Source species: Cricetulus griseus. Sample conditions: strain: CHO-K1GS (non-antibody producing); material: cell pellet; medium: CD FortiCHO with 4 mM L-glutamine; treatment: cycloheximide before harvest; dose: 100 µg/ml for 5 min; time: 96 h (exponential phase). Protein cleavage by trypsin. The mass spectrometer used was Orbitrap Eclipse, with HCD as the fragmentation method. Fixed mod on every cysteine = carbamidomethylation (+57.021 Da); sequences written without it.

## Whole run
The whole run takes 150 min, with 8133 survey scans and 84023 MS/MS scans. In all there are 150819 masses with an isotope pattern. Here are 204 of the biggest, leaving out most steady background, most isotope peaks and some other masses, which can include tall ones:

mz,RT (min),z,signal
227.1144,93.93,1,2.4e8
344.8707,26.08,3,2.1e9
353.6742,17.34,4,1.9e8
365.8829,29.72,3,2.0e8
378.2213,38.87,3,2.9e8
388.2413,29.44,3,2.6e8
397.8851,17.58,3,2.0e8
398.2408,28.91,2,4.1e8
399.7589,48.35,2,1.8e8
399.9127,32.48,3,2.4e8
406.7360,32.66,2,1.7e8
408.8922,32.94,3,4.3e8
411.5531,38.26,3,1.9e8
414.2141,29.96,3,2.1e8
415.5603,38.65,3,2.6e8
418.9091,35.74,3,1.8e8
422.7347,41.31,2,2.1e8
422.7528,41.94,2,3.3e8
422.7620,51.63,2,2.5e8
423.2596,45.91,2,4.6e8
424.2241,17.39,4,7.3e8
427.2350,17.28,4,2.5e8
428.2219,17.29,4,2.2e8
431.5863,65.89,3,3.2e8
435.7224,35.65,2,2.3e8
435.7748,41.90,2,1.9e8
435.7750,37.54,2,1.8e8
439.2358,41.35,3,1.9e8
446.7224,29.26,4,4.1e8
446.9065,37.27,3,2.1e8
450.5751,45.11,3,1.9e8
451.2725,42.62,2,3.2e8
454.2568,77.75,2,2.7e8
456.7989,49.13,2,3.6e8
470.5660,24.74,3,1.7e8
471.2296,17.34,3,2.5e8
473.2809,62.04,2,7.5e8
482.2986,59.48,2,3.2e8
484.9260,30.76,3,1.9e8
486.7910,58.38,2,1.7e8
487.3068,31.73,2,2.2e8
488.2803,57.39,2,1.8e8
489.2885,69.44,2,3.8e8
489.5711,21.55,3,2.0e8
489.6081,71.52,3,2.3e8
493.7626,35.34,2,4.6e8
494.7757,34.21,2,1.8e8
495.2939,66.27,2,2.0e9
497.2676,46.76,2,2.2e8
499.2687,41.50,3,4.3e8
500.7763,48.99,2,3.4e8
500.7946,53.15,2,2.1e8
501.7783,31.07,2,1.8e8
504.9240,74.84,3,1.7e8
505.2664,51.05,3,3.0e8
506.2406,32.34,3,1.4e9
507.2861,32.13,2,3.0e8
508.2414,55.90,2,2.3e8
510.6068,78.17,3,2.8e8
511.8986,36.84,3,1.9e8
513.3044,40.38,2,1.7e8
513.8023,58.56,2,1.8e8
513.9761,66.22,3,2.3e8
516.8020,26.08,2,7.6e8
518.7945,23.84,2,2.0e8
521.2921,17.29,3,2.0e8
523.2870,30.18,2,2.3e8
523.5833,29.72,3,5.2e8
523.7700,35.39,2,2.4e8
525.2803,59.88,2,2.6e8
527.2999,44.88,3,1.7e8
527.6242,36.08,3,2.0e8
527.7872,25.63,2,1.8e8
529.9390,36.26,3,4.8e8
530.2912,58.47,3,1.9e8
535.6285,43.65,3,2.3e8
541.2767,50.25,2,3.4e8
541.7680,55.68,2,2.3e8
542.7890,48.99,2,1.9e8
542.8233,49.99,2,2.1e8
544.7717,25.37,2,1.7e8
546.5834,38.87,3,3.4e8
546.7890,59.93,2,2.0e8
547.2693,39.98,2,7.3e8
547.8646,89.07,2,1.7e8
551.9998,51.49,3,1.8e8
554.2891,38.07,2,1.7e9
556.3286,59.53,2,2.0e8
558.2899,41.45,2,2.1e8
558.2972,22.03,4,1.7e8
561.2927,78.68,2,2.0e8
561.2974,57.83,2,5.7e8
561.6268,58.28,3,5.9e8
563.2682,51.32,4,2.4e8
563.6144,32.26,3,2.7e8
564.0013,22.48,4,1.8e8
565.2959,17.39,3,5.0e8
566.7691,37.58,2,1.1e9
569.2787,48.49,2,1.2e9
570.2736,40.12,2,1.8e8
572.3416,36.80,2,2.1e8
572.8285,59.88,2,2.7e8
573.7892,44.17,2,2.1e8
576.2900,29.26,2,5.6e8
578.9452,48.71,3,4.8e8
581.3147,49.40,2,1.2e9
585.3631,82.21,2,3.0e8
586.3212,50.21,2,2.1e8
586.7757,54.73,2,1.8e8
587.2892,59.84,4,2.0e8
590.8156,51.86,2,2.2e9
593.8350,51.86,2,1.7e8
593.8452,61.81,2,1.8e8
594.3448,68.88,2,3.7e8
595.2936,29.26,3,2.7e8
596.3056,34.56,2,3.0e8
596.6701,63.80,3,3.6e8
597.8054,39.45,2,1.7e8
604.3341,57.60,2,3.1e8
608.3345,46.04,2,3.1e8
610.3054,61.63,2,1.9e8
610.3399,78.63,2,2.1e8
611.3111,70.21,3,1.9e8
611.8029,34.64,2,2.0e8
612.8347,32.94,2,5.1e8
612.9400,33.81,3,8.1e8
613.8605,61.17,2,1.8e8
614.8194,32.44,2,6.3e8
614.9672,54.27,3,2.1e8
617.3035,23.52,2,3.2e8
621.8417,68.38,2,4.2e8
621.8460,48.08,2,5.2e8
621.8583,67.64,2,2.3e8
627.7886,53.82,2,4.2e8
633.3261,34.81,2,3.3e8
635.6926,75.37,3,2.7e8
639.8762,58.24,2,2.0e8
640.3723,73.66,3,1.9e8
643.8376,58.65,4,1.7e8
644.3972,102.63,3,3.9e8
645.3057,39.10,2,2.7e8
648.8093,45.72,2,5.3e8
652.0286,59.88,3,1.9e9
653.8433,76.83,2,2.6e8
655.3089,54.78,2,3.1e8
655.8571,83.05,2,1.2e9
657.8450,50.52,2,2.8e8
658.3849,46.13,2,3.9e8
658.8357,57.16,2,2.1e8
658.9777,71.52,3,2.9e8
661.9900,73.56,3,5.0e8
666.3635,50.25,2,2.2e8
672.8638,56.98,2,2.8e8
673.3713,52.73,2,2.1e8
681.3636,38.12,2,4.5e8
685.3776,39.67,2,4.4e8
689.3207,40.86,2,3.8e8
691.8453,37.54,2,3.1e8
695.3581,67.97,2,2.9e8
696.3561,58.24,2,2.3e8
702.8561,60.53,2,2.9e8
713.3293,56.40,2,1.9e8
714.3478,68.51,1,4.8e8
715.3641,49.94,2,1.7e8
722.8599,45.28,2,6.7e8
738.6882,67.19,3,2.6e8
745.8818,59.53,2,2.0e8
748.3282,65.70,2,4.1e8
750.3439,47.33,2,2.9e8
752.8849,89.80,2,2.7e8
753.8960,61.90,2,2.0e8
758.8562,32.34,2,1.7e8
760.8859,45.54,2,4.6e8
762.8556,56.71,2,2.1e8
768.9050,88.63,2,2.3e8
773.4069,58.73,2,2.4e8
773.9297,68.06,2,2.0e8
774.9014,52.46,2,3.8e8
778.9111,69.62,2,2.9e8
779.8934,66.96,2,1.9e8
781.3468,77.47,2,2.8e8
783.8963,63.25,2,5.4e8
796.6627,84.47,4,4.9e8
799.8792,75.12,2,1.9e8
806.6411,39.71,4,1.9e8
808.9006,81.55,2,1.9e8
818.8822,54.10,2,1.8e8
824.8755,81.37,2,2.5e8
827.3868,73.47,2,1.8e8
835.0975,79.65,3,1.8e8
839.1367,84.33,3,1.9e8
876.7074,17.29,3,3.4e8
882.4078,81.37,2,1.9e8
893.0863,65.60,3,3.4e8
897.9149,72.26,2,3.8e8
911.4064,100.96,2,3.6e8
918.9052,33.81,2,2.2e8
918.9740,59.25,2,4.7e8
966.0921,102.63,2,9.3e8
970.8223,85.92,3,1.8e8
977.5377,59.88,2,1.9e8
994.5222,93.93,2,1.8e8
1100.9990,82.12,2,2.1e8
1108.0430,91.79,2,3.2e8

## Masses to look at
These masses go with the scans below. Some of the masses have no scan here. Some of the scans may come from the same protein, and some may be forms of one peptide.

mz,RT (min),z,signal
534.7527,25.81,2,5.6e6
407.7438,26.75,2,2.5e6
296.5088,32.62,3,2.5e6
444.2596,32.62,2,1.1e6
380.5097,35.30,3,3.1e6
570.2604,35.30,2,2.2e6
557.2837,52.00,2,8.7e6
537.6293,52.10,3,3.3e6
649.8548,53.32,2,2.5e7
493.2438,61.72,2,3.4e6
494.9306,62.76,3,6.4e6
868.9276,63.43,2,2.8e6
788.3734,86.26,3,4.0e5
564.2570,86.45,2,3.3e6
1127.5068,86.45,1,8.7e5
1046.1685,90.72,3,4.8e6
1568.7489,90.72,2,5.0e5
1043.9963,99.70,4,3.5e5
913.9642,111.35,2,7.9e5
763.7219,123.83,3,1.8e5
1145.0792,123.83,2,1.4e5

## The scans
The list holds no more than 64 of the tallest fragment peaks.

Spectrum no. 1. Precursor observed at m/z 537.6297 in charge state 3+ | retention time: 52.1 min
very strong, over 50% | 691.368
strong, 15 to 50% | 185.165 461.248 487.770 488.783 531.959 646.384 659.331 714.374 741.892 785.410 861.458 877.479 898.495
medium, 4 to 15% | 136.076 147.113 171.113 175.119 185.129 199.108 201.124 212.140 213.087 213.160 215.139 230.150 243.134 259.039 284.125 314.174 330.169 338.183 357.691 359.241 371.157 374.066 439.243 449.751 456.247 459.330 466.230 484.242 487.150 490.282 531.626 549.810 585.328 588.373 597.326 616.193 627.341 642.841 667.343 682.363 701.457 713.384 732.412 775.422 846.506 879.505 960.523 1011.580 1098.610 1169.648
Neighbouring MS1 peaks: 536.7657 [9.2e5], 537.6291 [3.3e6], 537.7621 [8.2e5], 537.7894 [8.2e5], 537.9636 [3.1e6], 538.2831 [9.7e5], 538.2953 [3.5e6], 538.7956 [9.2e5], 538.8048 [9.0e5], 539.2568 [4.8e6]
Assignment: KTPDASLLASHMLAR - 99%
Ion assignments:
| m/z | ion |
|---|---|
| 171.113 | internal-TP-CO |
| 175.119 | y1 |
| 185.129 | internal-LA |
| 199.108 | internal-TP |
| 201.124 | internal-SL |
| 212.140 | b2-H2O |
| 213.087 | internal-PD |
| 230.150 | b2 |
| 284.125 | internal-PDA |
| 314.174 | y5++ |
| 357.691 | y6++ |
| 359.241 | y3 |
| 371.157 | internal-PDAS |
| 449.751 | y8++ |
| 461.248 | y13+++ |
| 484.242 | internal-PDASL |
| 490.282 | y4 |
| 531.626 | precursor-H2O+++ |
| 531.959 | precursor-H2O+++ isotope |
| 549.810 | y10++ |
| 585.328 | y11++ |
| 597.326 | internal-PDASLL |
| 627.341 | y5 |
| 642.841 | y12++ |
| 682.363 | y13-H2O++ |
| 691.368 | y13++ |
| 713.384 | b7 |
| 714.374 | y6 |
| 741.892 | y14++ |
| 785.410 | y7 |
| 898.495 | y8 |
| 1011.580 | y9 |
| 1098.610 | y10 |
| 1169.648 | y11 |

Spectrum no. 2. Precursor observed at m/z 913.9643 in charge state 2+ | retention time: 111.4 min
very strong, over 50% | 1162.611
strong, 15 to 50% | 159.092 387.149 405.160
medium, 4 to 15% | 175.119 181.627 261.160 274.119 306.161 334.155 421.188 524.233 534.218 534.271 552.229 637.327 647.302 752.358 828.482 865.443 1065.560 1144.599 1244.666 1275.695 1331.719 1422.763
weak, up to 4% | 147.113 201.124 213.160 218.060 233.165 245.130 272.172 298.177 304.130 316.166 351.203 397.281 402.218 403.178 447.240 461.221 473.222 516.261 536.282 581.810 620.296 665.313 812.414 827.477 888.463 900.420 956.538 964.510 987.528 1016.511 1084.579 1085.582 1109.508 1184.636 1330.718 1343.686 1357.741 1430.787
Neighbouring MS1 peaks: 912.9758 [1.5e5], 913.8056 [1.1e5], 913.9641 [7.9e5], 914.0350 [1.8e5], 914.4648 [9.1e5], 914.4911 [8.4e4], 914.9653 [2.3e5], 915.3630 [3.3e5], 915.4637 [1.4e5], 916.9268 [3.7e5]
Assignment: MSWFLPTVLDTGQGFK - 99%
Ion assignments:
| m/z | ion |
|---|---|
| 147.113 | y1 |
| 159.092 | imm W |
| 201.124 | internal-TV |
| 233.165 | internal-FL-CO |
| 261.160 | internal-FL |
| 274.119 | internal-SW |
| 298.177 | internal-PTV |
| 306.161 | internal-WF-CO |
| 334.155 | internal-WF |
| 351.203 | y3 |
| 387.149 | b3-H2O |
| 403.178 | internal-SWF-H2O |
| 405.160 | b3 |
| 421.188 | internal-SWF |
| 447.240 | internal-WFL |
| 524.233 | a4 |
| 534.218 | b4-H2O |
| 534.271 | internal-SWFL |
| 536.282 | y5 |
| 552.229 | b4 |
| 581.810 | y11++ |
| 637.327 | y6 |
| 647.302 | b5-H2O |
| 665.313 | b5 |
| 752.358 | y7 |
| 865.443 | y8 |
| 964.510 | y9 |
| 1065.560 | y10 |
| 1144.599 | y11-H2O |
| 1162.611 | y11 |
| 1275.695 | y12 |
| 1422.763 | y13 |
Probably co-isolated: VLLAVFVEQPTPFLPR (2+, m/z 913.54): y1 175.119, b2 213.160, y2 272.172, b4 397.281, y7 827.477, y9 1084.579, y11 1330.718

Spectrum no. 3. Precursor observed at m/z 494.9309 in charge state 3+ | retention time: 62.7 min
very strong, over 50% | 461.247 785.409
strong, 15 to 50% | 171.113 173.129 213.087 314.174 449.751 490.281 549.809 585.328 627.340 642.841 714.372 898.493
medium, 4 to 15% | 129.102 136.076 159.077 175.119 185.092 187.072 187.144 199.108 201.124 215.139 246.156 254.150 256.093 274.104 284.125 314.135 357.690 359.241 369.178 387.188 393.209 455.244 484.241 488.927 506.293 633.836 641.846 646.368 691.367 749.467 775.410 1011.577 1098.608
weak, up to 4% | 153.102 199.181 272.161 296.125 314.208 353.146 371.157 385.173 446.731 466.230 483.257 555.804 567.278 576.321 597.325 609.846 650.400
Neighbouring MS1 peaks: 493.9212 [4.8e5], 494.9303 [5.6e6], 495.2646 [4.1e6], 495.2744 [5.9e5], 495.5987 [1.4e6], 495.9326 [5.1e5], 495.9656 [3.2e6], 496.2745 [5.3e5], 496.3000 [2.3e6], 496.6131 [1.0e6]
Against scan 1, the neutral mass is about 128.10 Da lighter. Shared peaks include scan 1's y8++, y9, y10, y10++, y11++, y12++, y13++ and y13+++.
Assignment: TPDASLLASHMLAR - 99%
Ion assignments:
| m/z | ion |
|---|---|
| 159.077 | internal-AS |
| 171.113 | a2 |
| 173.129 | internal-SL-CO |
| 175.119 | y1 |
| 185.092 | internal-PD-CO |
| 187.072 | internal-DA |
| 199.108 | b2 |
| 201.124 | internal-SL |
| 213.087 | internal-PD |
| 246.156 | y2 |
| 254.150 | internal-ASL-H2O |
| 256.093 | internal-DAS-H2O |
| 272.161 | internal-ASL |
| 274.104 | internal-DAS |
| 284.125 | internal-PDA |
| 296.125 | b3-H2O |
| 314.135 | b3 |
| 314.174 | y5++ |
| 314.208 | internal-SLL |
| 357.690 | y6++ |
| 359.241 | y3 |
| 371.157 | internal-PDAS |
| 385.173 | b4 |
| 387.188 | internal-DASL |
| 393.209 | y7++ |
| 449.751 | y8++ |
| 461.247 | y13+++ |
| 484.241 | internal-PDASL |
| 488.927 | precursor-H2O+++ |
| 490.281 | y4 |
| 506.293 | y9++ |
| 549.809 | y10++ |
| 567.278 | b6-H2O |
| 576.321 | y11-H2O++ |
| 585.328 | y11++ |
| 597.325 | internal-PDASLL |
| 627.340 | y5 |
| 633.836 | y12-H2O++ |
| 642.841 | y12++ |
| 691.367 | y13++ |
| 714.372 | y6 |
| 785.409 | y7 |
| 898.493 | y8 |
| 1011.577 | y9 |
| 1098.608 | y10 |

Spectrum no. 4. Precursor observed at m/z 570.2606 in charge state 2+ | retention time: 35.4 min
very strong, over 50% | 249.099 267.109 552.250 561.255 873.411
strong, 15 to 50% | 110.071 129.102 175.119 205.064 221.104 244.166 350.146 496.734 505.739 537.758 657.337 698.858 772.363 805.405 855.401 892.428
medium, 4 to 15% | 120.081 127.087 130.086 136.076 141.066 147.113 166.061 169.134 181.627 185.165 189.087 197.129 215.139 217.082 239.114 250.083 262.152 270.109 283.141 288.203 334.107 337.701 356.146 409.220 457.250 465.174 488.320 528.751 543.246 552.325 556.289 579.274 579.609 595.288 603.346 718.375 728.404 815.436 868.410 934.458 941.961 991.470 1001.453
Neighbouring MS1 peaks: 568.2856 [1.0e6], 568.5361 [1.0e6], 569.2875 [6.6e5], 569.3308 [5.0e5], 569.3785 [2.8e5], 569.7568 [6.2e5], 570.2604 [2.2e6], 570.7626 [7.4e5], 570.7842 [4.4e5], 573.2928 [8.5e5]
Assignment: EHTDTFSFR - 99%
Ion assignments:
| m/z | ion |
|---|---|
| 110.071 | imm H |
| 120.081 | imm F |
| 175.119 | y1 |
| 189.087 | internal-TD-CO |
| 217.082 | internal-TD |
| 239.114 | a2 |
| 249.099 | b2-H2O |
| 267.109 | b2 |
| 350.146 | b3-H2O |
| 409.220 | y3 |
| 465.174 | b4-H2O |
| 496.734 | y8-H2O++ |
| 505.739 | y8++ |
| 556.289 | y4 |
| 561.255 | precursor-H2O++ |
| 657.337 | y5 |
| 772.363 | y6 |
| 855.401 | y7-H2O |
| 873.411 | y7 |

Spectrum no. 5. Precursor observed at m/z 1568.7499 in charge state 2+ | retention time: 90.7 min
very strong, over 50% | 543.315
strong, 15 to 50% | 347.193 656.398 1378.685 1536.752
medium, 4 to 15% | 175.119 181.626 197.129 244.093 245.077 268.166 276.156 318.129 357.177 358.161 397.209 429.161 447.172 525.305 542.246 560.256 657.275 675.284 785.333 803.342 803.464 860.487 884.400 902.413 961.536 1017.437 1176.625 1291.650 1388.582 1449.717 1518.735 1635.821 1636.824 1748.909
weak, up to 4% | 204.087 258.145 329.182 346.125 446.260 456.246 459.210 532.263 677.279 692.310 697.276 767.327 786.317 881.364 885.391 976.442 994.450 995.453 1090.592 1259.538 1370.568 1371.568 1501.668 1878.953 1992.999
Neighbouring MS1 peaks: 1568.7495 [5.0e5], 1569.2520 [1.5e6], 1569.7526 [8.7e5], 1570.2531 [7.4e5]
Assignment: TTDELDQVDQNELVSASDSQTGFLPVAEK - 99%
Ion assignments:
| m/z | ion |
|---|---|
| 197.129 | internal-PV |
| 244.093 | internal-DQ |
| 245.077 | internal-DE |
| 258.145 | y2-H2O |
| 268.166 | internal-PVA |
| 276.156 | y2 |
| 318.129 | b3 |
| 329.182 | y3-H2O |
| 346.125 | internal-TDE |
| 347.193 | y3 |
| 357.177 | internal-LDQ |
| 358.161 | internal-DEL |
| 397.209 | internal-PVAE |
| 429.161 | b4-H2O |
| 446.260 | y4 |
| 447.172 | b4 |
| 456.246 | internal-LDQV |
| 459.210 | internal-TDEL |
| 525.305 | y5-H2O |
| 532.263 | a5 |
| 542.246 | b5-H2O |
| 543.315 | y5 |
| 560.256 | b5 |
| 656.398 | y6 |
| 657.275 | b6-H2O |
| 675.284 | b6 |
| 785.333 | b7-H2O |
| 786.317 | b7-NH3 |
| 803.342 | b7 |
| 803.464 | y7 |
| 860.487 | y8 |
| 884.400 | b8-H2O |
| 885.391 | b8-NH3 |
| 902.413 | b8 |
| 961.536 | y9 |
| 1017.437 | b9 |
| 1176.625 | y11 |
| 1259.538 | b11 |
| 1291.650 | y12 |
| 1370.568 | b12-H2O |
| 1371.568 | b12-H2O isotope |
| 1378.685 | y13 |
| 1388.582 | b12 |
| 1449.717 | y14 |
| 1501.668 | b13 |
| 1518.735 | y15-H2O |
| 1536.752 | y15 |
| 1635.821 | y16 |
| 1636.824 | y16 isotope |
| 1748.909 | y17 |

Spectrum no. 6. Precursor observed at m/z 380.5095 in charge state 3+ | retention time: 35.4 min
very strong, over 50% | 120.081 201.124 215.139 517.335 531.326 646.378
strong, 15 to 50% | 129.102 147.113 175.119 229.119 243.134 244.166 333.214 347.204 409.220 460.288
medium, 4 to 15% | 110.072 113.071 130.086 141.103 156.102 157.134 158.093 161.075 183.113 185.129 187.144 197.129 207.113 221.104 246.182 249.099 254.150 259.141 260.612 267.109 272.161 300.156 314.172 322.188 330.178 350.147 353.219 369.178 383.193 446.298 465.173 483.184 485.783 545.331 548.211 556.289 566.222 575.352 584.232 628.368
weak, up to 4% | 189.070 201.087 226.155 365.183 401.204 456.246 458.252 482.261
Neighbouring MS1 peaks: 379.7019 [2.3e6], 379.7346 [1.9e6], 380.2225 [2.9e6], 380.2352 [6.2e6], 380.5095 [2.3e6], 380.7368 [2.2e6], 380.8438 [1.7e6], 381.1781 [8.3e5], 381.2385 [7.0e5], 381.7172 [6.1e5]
Same neutral mass as scan 4, at another charge and at about the same time. The peaks in common include scan 4's b2, y1, y3 and y4.
Assignment: EHTDTFSFR - 99%
Ion assignments:
| m/z | ion |
|---|---|
| 110.072 | imm H |
| 120.081 | imm F |
| 158.093 | y1-NH3 |
| 175.119 | y1 |
| 249.099 | b2-H2O |
| 267.109 | b2 |
| 322.188 | y2 |
| 350.147 | b3-H2O |
| 409.220 | y3 |
| 465.173 | b4-H2O |
| 483.184 | b4 |
| 556.289 | y4 |
| 566.222 | b5-H2O |
| 584.232 | b5 |
Probably co-isolated: LEALSVK (2+, m/z 380.24): y1 147.113, b2 243.134, y2 246.182, b3 314.172, y3 333.214, y4 446.298, y5 517.335, y6 646.378

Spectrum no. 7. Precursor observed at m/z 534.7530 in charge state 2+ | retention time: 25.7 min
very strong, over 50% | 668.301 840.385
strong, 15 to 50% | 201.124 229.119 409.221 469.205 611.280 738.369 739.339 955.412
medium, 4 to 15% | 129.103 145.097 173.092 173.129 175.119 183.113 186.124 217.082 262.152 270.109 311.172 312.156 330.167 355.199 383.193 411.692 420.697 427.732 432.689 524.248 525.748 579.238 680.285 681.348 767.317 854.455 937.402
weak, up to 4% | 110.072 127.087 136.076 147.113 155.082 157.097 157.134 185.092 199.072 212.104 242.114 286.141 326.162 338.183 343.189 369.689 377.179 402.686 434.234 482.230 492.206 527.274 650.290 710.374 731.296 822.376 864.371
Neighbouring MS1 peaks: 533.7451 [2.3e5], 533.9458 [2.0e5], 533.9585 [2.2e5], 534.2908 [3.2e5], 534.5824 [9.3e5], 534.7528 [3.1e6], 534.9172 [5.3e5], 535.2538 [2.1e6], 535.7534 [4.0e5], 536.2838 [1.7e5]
Assignment: LDTAGSDAYR - 99%
Ion assignments:
| m/z | ion |
|---|---|
| 136.076 | imm Y |
| 145.097 | internal-TA-CO |
| 155.082 | internal-TA-H2O |
| 173.092 | internal-TA |
| 175.119 | y1 |
| 199.072 | internal-DT-H2O |
| 201.124 | a2 |
| 217.082 | internal-DT |
| 229.119 | b2 |
| 312.156 | b3-H2O |
| 330.167 | b3 |
| 338.183 | y2 |
| 383.193 | b4-H2O |
| 409.221 | y3 |
| 411.692 | y8-H2O++ |
| 420.697 | y8++ |
| 469.205 | y9-H2O++ |
| 524.248 | y4 |
| 525.748 | precursor-H2O++ |
| 611.280 | y5 |
| 650.290 | y6-H2O |
| 668.301 | y6 |
| 739.339 | y7 |
| 822.376 | y8-H2O |
| 840.385 | y8 |
| 937.402 | y9-H2O |
| 955.412 | y9 |
Probably co-isolated: WRPSPGGPSTSDDSR (3+, m/z 534.58): y2 262.152, b2 343.189, y3 377.179, y4 492.206, b4 527.274, y5 579.238, y6 680.285, b6 681.348, b7 738.369, y7 767.317, y8 864.371

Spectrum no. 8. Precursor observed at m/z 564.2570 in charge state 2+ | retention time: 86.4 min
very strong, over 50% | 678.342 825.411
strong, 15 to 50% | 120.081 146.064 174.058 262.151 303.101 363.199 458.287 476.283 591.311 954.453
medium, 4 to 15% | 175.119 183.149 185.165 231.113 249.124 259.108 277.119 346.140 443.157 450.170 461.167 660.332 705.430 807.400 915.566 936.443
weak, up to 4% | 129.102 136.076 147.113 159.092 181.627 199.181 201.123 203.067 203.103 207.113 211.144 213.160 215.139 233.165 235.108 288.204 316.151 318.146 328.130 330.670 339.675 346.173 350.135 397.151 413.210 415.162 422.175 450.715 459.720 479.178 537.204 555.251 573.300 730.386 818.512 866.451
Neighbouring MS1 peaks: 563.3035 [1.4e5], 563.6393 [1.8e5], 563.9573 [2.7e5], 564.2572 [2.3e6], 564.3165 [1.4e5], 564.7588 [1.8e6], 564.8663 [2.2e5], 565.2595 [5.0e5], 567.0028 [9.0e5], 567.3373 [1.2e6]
Assignment: (ac)-MEFSDLTSR - 99%
Ion assignments:
| m/z | ion |
|---|---|
| 120.081 | imm F |
| 146.064 | a1 |
| 174.058 | b1 |
| 175.119 | y1 |
| 203.067 | internal-SD |
| 207.113 | internal-FS-CO |
| 215.139 | internal-LT |
| 235.108 | internal-FS |
| 249.124 | internal-EF-CO |
| 259.108 | internal-EF-H2O |
| 262.151 | y2 |
| 277.119 | internal-EF |
| 303.101 | b2 |
| 316.151 | internal-SDL |
| 330.670 | y6-H2O++ |
| 339.675 | y6++ |
| 346.173 | y3-NH3 |
| 350.135 | internal-FSD |
| 363.199 | y3 |
| 413.210 | y7++ |
| 422.175 | a3 |
| 450.170 | b3 |
| 476.283 | y4 |
| 479.178 | internal-EFSD |
| 537.204 | b4 |
| 555.251 | precursor-H2O++ |
| 573.300 | y5-H2O |
| 591.311 | y5 |
| 660.332 | y6-H2O |
| 678.342 | y6 |
| 807.400 | y7-H2O |
| 825.411 | y7 |
| 936.443 | y8-H2O |
| 954.453 | y8 |

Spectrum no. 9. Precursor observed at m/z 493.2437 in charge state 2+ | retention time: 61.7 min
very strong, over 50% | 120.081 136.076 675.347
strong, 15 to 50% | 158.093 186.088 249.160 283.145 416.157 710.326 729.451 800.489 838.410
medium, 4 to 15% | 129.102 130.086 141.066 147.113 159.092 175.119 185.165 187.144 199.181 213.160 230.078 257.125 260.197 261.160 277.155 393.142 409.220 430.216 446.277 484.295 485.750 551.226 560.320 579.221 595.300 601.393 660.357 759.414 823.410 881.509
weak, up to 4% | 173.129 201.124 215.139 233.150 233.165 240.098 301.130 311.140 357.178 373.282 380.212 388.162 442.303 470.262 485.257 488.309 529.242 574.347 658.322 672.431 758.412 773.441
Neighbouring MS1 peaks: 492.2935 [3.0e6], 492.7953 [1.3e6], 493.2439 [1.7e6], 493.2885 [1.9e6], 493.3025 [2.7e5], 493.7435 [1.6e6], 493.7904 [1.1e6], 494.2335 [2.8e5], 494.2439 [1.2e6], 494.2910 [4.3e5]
Assignment: FYDNWIK - 99%
Ion assignments:
| m/z | ion |
|---|---|
| 120.081 | imm F |
| 129.102 | y1-H2O |
| 130.086 | y1-NH3 |
| 136.076 | imm Y |
| 147.113 | y1 |
| 159.092 | imm W |
| 230.078 | internal-DN |
| 260.197 | y2 |
| 283.145 | a2 |
| 301.130 | internal-NW |
| 311.140 | b2 |
| 393.142 | internal-YDN |
| 416.157 | internal-DNW |
| 446.277 | y3 |
| 529.242 | internal-DNWI |
| 560.320 | y4 |
| 579.221 | internal-YDNW |
| 658.322 | y5-NH3 |
| 675.347 | y5 |
| 838.410 | y6 |
Probably co-isolated: NAAGALDLLK (2+, m/z 493.29): b2 186.088, b3 257.125, y3 373.282, y4 488.309, y5 601.393, y6 672.431, y7 729.451, y8 800.489

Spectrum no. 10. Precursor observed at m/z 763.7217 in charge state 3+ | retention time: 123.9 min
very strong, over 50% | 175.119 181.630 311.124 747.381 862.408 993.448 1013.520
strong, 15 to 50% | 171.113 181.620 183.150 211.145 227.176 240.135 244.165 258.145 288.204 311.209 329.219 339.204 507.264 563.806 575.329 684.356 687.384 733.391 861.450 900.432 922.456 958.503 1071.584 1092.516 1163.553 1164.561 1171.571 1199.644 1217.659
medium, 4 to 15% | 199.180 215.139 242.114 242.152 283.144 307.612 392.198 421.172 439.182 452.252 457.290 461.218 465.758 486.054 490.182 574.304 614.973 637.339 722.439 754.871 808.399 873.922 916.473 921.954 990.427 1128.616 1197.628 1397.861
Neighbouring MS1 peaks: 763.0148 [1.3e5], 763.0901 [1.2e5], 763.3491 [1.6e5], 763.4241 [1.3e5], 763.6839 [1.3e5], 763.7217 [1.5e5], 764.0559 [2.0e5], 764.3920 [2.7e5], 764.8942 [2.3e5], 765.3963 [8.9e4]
Assignment: IGDEVVASELLAVMDGDWTLR - 99%
Ion assignments:
| m/z | ion |
|---|---|
| 171.113 | b2 |
| 175.119 | y1 |
| 258.145 | a3 |
| 288.204 | y2 |
| 575.329 | y4 |
| 684.356 | b7 |
| 747.381 | y6 |
| 862.408 | y7 |
| 900.432 | b9 |
| 993.448 | y8 |
| 1013.520 | b10 |
| 1092.516 | y9 |
| 1163.553 | y10 |
| 1164.561 | y10 isotope |
| 1197.628 | b12 |

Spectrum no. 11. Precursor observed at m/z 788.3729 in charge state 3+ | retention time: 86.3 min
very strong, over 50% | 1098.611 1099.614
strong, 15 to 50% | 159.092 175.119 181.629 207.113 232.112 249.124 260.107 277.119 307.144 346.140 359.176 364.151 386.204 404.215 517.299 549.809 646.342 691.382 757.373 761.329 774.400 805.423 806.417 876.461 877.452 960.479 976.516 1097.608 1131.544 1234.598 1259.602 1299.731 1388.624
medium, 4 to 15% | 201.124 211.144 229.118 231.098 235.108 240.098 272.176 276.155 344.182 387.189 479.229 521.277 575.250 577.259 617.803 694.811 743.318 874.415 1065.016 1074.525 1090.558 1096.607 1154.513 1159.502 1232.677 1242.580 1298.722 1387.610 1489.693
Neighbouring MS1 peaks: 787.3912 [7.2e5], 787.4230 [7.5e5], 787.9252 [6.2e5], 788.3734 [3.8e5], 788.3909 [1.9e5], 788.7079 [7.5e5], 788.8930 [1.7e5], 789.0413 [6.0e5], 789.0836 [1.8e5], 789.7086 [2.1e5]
Assignment: CVVSEWITEQGNWQEIQEK - 99%
Ion assignments:
| m/z | ion |
|---|---|
| 159.092 | imm W |
| 232.112 | a2 |
| 260.107 | b2 |
| 276.155 | y2 |
| 344.182 | internal-ITE |
| 359.176 | b3 |
| 386.204 | y3-H2O |
| 387.189 | y3-NH3 |
| 404.215 | y3 |
| 517.299 | y4 |
| 575.250 | b5 |
| 646.342 | y5 |
| 743.318 | b6-H2O |
| 757.373 | y6-NH3 |
| 761.329 | b6 |
| 774.400 | y6 |
| 874.415 | b7 |
| 960.479 | y7 |
| 1074.525 | y8 |
| 1131.544 | y9 |
| 1242.580 | y10-NH3 |
| 1259.602 | y10 |
| 1489.693 | y12 |

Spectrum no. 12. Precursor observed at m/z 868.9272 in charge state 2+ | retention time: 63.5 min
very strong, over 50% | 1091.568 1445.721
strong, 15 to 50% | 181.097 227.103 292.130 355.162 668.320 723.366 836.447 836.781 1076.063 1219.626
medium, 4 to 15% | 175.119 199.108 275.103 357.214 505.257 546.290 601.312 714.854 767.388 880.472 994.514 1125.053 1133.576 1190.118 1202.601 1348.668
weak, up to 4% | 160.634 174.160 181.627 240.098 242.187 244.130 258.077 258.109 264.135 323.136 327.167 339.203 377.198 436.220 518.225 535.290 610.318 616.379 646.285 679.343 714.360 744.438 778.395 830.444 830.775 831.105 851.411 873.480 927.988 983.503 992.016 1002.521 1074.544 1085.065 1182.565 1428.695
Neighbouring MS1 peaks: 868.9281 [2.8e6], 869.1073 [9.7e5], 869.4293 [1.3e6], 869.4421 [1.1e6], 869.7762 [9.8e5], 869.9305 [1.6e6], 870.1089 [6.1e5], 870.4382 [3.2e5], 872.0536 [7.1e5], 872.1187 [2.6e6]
Assignment: YQPEQPNLVYQMAR - 99%
Ion assignments:
| m/z | ion |
|---|---|
| 175.119 | y1 |
| 199.108 | internal-PE-CO |
| 227.103 | internal-PE |
| 240.098 | internal-EQ-H2O |
| 258.109 | internal-EQ |
| 264.135 | a2 |
| 275.103 | b2-NH3 |
| 292.130 | b2 |
| 355.162 | internal-QPE |
| 377.198 | y3 |
| 505.257 | y4 |
| 518.225 | b4 |
| 546.290 | y9++ |
| 610.318 | y10++ |
| 646.285 | b5 |
| 668.320 | y5 |
| 679.343 | internal-PEQPNL |
| 714.360 | y12-H2O++ |
| 714.854 | y12-NH3++ |
| 723.366 | y12++ |
| 767.388 | y6 |
| 778.395 | y13-H2O++ |
| 880.472 | y7 |
| 994.514 | y8 |
| 1074.544 | y9-NH3 |
| 1091.568 | y9 |
| 1202.601 | y10-NH3 |
| 1219.626 | y10 |
| 1348.668 | y11 |
| 1428.695 | y12-NH3 |
| 1445.721 | y12 |

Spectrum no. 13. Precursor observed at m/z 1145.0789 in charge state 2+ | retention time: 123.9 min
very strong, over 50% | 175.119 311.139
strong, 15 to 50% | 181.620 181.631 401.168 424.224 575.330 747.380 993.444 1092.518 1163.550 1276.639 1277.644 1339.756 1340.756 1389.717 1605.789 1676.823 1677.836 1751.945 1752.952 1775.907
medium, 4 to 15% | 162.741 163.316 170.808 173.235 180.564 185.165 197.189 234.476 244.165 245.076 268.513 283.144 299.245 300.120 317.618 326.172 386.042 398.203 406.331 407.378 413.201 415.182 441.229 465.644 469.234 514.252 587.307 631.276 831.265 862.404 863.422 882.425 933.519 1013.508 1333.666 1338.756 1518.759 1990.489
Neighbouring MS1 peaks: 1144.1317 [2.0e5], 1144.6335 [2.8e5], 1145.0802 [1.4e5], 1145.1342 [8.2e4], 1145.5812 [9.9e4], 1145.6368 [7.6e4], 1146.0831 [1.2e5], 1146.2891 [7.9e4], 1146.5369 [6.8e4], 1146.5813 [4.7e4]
The same neutral mass as scan 10, in a different charge state and at about the same time. Shared peaks include scan 10's b10, y1, y4, y6, y7, y8, y9 and y10.
Assignment: IGDEVVASELLAVMDGDWTLR - 99%
Ion assignments:
| m/z | ion |
|---|---|
| 175.119 | y1 |
| 401.168 | internal-GDEV |
| 415.182 | b4 |
| 514.252 | b5 |
| 575.330 | y4 |
| 747.380 | y6 |
| 862.404 | y7 |
| 882.425 | b9-H2O |
| 993.444 | y8 |
| 1013.508 | b10 |
| 1092.518 | y9 |
| 1163.550 | y10 |
| 1276.639 | y11 |
| 1277.644 | y11 isotope |
| 1389.717 | y12 |
| 1518.759 | y13 |
| 1605.789 | y14 |
| 1676.823 | y15 |
| 1677.836 | y15 isotope |
| 1775.907 | y16 |

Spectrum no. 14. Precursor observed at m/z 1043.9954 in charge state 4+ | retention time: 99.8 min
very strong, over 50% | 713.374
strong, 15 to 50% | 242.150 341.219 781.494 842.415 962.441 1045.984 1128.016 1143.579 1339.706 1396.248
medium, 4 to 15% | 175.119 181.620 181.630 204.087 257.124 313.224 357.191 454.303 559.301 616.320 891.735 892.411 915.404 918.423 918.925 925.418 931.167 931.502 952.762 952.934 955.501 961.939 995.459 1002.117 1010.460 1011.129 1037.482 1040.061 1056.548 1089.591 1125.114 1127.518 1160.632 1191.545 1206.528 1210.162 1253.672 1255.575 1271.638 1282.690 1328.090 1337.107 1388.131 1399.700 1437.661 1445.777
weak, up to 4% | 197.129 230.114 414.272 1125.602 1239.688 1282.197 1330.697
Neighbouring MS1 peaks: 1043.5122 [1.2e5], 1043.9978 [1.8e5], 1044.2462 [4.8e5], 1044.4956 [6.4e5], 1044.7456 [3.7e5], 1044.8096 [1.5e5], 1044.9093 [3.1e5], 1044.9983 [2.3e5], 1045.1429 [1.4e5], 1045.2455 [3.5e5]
Assignment: ETMSPHDIVQDAIHNFSPAYQQYTQQSTLEPGPTWR - 99%
Ion assignments:
| m/z | ion |
|---|---|
| 175.119 | y1 |
| 230.114 | internal-TQ |
| 257.124 | internal-QQ |
| 341.219 | internal-IVQ |
| 357.191 | y6++ |
| 559.301 | y4 |
| 616.320 | y5 |
| 713.374 | y6 |
| 842.415 | y7 |
| 891.735 | b23+++ |
| 918.423 | b16++ |
| 918.925 | b16++ isotope |
| 925.418 | b24+++ |
| 952.934 | b17-H2O++ |
| 955.501 | y8 |
| 961.939 | b17++ |
| 962.441 | b17++ isotope |
| 1010.460 | b9 |
| 1045.984 | b19++ |
| 1056.548 | y9 |
| 1127.518 | b20++ |
| 1128.016 | b20++ isotope |
| 1143.579 | y10 |
| 1191.545 | b21++ |
| 1255.575 | b22++ |
| 1271.638 | y11 |
| 1328.090 | b23-H2O++ |
| 1337.107 | b23++ |
| 1399.700 | y12 |
| 1437.661 | b13 |

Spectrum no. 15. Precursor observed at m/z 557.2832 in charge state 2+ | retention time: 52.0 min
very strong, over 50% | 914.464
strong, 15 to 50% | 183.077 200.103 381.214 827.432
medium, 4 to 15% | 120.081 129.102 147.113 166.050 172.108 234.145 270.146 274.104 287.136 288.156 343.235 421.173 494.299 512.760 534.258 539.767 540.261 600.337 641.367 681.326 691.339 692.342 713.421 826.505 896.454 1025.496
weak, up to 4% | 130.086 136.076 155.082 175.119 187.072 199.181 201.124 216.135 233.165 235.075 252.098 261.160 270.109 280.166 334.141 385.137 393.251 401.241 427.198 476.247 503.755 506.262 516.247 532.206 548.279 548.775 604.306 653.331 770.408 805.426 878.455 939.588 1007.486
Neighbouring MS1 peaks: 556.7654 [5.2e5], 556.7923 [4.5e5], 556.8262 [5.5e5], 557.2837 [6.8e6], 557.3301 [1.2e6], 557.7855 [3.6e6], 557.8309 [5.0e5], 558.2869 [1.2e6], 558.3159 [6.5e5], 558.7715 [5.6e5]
Assignment: AQSGEFIFSK - 99%
Ion assignments:
| m/z | ion |
|---|---|
| 120.081 | imm F |
| 129.102 | y1-H2O |
| 130.086 | y1-NH3 |
| 147.113 | y1 |
| 172.108 | a2 |
| 183.077 | b2-NH3 |
| 187.072 | internal-GE |
| 200.103 | b2 |
| 216.135 | y2-H2O |
| 233.165 | internal-FI-CO |
| 234.145 | y2 |
| 261.160 | internal-FI |
| 270.109 | b3-NH3 |
| 274.104 | internal-SGE |
| 287.136 | b3 |
| 334.141 | internal-GEF |
| 381.214 | y3 |
| 421.173 | internal-SGEF |
| 494.299 | y4 |
| 512.760 | y9-H2O++ |
| 548.279 | precursor-H2O++ |
| 548.775 | precursor-NH3++ |
| 641.367 | y5 |
| 770.408 | y6 |
| 827.432 | y7 |
| 896.454 | y8-H2O |
| 914.464 | y8 |
| 1025.496 | y9-NH3 |

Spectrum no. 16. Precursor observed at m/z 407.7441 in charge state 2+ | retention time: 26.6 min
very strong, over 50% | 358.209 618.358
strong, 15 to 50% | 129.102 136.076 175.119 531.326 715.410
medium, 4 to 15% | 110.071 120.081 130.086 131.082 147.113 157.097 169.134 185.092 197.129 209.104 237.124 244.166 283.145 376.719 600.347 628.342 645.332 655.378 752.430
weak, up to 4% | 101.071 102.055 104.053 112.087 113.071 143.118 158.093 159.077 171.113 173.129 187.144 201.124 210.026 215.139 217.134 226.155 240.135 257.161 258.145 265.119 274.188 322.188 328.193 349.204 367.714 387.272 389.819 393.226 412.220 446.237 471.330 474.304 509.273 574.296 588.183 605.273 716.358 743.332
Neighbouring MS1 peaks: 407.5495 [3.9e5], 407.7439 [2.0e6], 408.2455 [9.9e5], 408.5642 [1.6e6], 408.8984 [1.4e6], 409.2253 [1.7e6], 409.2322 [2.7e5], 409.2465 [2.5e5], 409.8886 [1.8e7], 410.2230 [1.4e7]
Assignment: VPSGSLVR - 99%
Ion assignments:
| m/z | ion |
|---|---|
| 112.087 | imm R-NH3 |
| 157.097 | internal-PS-CO |
| 158.093 | y1-NH3 |
| 169.134 | a2 |
| 173.129 | internal-SL-CO |
| 175.119 | y1 |
| 185.092 | internal-PS |
| 197.129 | b2 |
| 201.124 | internal-SL |
| 240.135 | internal-GSL-H2O |
| 257.161 | y2-NH3 |
| 258.145 | internal-GSL |
| 274.188 | y2 |
| 349.204 | y7-H2O++ |
| 358.209 | y7++ |
| 387.272 | y3 |
| 474.304 | y4 |
| 531.326 | y5 |
| 600.347 | y6-H2O |
| 618.358 | y6 |
| 715.410 | y7 |

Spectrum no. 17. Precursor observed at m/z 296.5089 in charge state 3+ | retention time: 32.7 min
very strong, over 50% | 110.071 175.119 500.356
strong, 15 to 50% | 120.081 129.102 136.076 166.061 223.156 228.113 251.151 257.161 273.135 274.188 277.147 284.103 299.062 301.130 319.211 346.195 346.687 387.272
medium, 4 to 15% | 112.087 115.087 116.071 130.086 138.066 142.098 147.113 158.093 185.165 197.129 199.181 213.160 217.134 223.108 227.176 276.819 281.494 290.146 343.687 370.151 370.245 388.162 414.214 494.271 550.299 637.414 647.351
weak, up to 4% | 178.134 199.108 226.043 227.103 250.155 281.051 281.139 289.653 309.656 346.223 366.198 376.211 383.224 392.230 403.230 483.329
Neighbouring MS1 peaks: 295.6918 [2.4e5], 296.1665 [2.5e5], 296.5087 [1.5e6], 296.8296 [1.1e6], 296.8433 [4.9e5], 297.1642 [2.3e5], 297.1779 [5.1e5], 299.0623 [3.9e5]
Assignment: SYHLLVR - 99%
Ion assignments:
| m/z | ion |
|---|---|
| 110.071 | imm H |
| 112.087 | imm R-NH3 |
| 136.076 | imm Y |
| 158.093 | y1-NH3 |
| 175.119 | y1 |
| 185.165 | internal-LV-CO |
| 199.181 | internal-LL-CO |
| 213.160 | internal-LV |
| 223.108 | a2 |
| 223.156 | internal-HL-CO |
| 227.176 | internal-LL |
| 251.151 | internal-HL |
| 257.161 | y2-NH3 |
| 273.135 | internal-YH-CO |
| 274.188 | y2 |
| 301.130 | internal-YH |
| 319.211 | y5++ |
| 370.151 | b3-H2O |
| 370.245 | y3-NH3 |
| 387.272 | y3 |
| 388.162 | b3 |
| 392.230 | y6-NH3++ |
| 414.214 | internal-YHL |
| 483.329 | y4-NH3 |
| 500.356 | y4 |
| 637.414 | y5 |

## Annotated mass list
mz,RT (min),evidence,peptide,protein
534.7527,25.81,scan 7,LDTAGSDAYR,Ptgfrn
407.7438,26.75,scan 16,VPSGSLVR,Ptgfrn
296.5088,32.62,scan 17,SYHLLVR,Ptgfrn
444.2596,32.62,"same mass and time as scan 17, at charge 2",SYHLLVR,Ptgfrn
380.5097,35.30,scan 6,EHTDTFSFR,Ptgfrn
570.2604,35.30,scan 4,EHTDTFSFR,Ptgfrn
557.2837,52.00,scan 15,AQSGEFIFSK,Ptgfrn
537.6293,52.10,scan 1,KTPDASLLASHMLAR,Ptgfrn
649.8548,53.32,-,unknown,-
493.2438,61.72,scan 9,FYDNWIK,Elovl7
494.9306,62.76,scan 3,TPDASLLASHMLAR,Ptgfrn
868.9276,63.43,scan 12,YQPEQPNLVYQMAR,Slc7a1
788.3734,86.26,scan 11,CVVSEWITEQGNWQEIQEK,Ptgfrn
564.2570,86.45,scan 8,(ac)-MEFSDLTSR,Elovl7
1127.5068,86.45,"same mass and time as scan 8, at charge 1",(ac)-MEFSDLTSR,Elovl7
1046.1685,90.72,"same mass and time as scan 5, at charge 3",TTDELDQVDQNELVSASDSQTGFLPVAEK,Slc7a1
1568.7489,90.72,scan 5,TTDELDQVDQNELVSASDSQTGFLPVAEK,Slc7a1
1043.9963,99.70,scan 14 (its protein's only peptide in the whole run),ETMSPHDIVQDAIHNFSPAYQQYTQQSTLEPGPTWR,Tmem184b (rests on one peptide)
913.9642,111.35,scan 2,MSWFLPTVLDTGQGFK,Tmem168
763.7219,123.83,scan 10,IGDEVVASELLAVMDGDWTLR,Ptgfrn
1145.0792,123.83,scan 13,IGDEVVASELLAVMDGDWTLR,Ptgfrn

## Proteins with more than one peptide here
- Scans 1, 3, 4, 6, 7, 10, 11, 13, 15, 16 and 17: 9 peptides of Prostaglandin F2 receptor negative regulator (Ptgfrn, A0A9J7J584). These scans cover residues 181-188, 377-386, 402-420, 474-488, 510-516, 610-630 and 639-657 of its 1035 residues.
- Scans 5 and 12: 2 peptides of Solute carrier family 7 (cationic amino acid transporter, y+ system), member 1 (Slc7a1, A0A8C2QLB8). These scans cover residues 438-480 of its 635 residues.
- Scans 8 and 9: 2 peptides of Elongation of very long chain fatty acids protein 7 (Elovl7, G3GV15). These scans cover residues 1-9 and 13-19 of its 281 residues.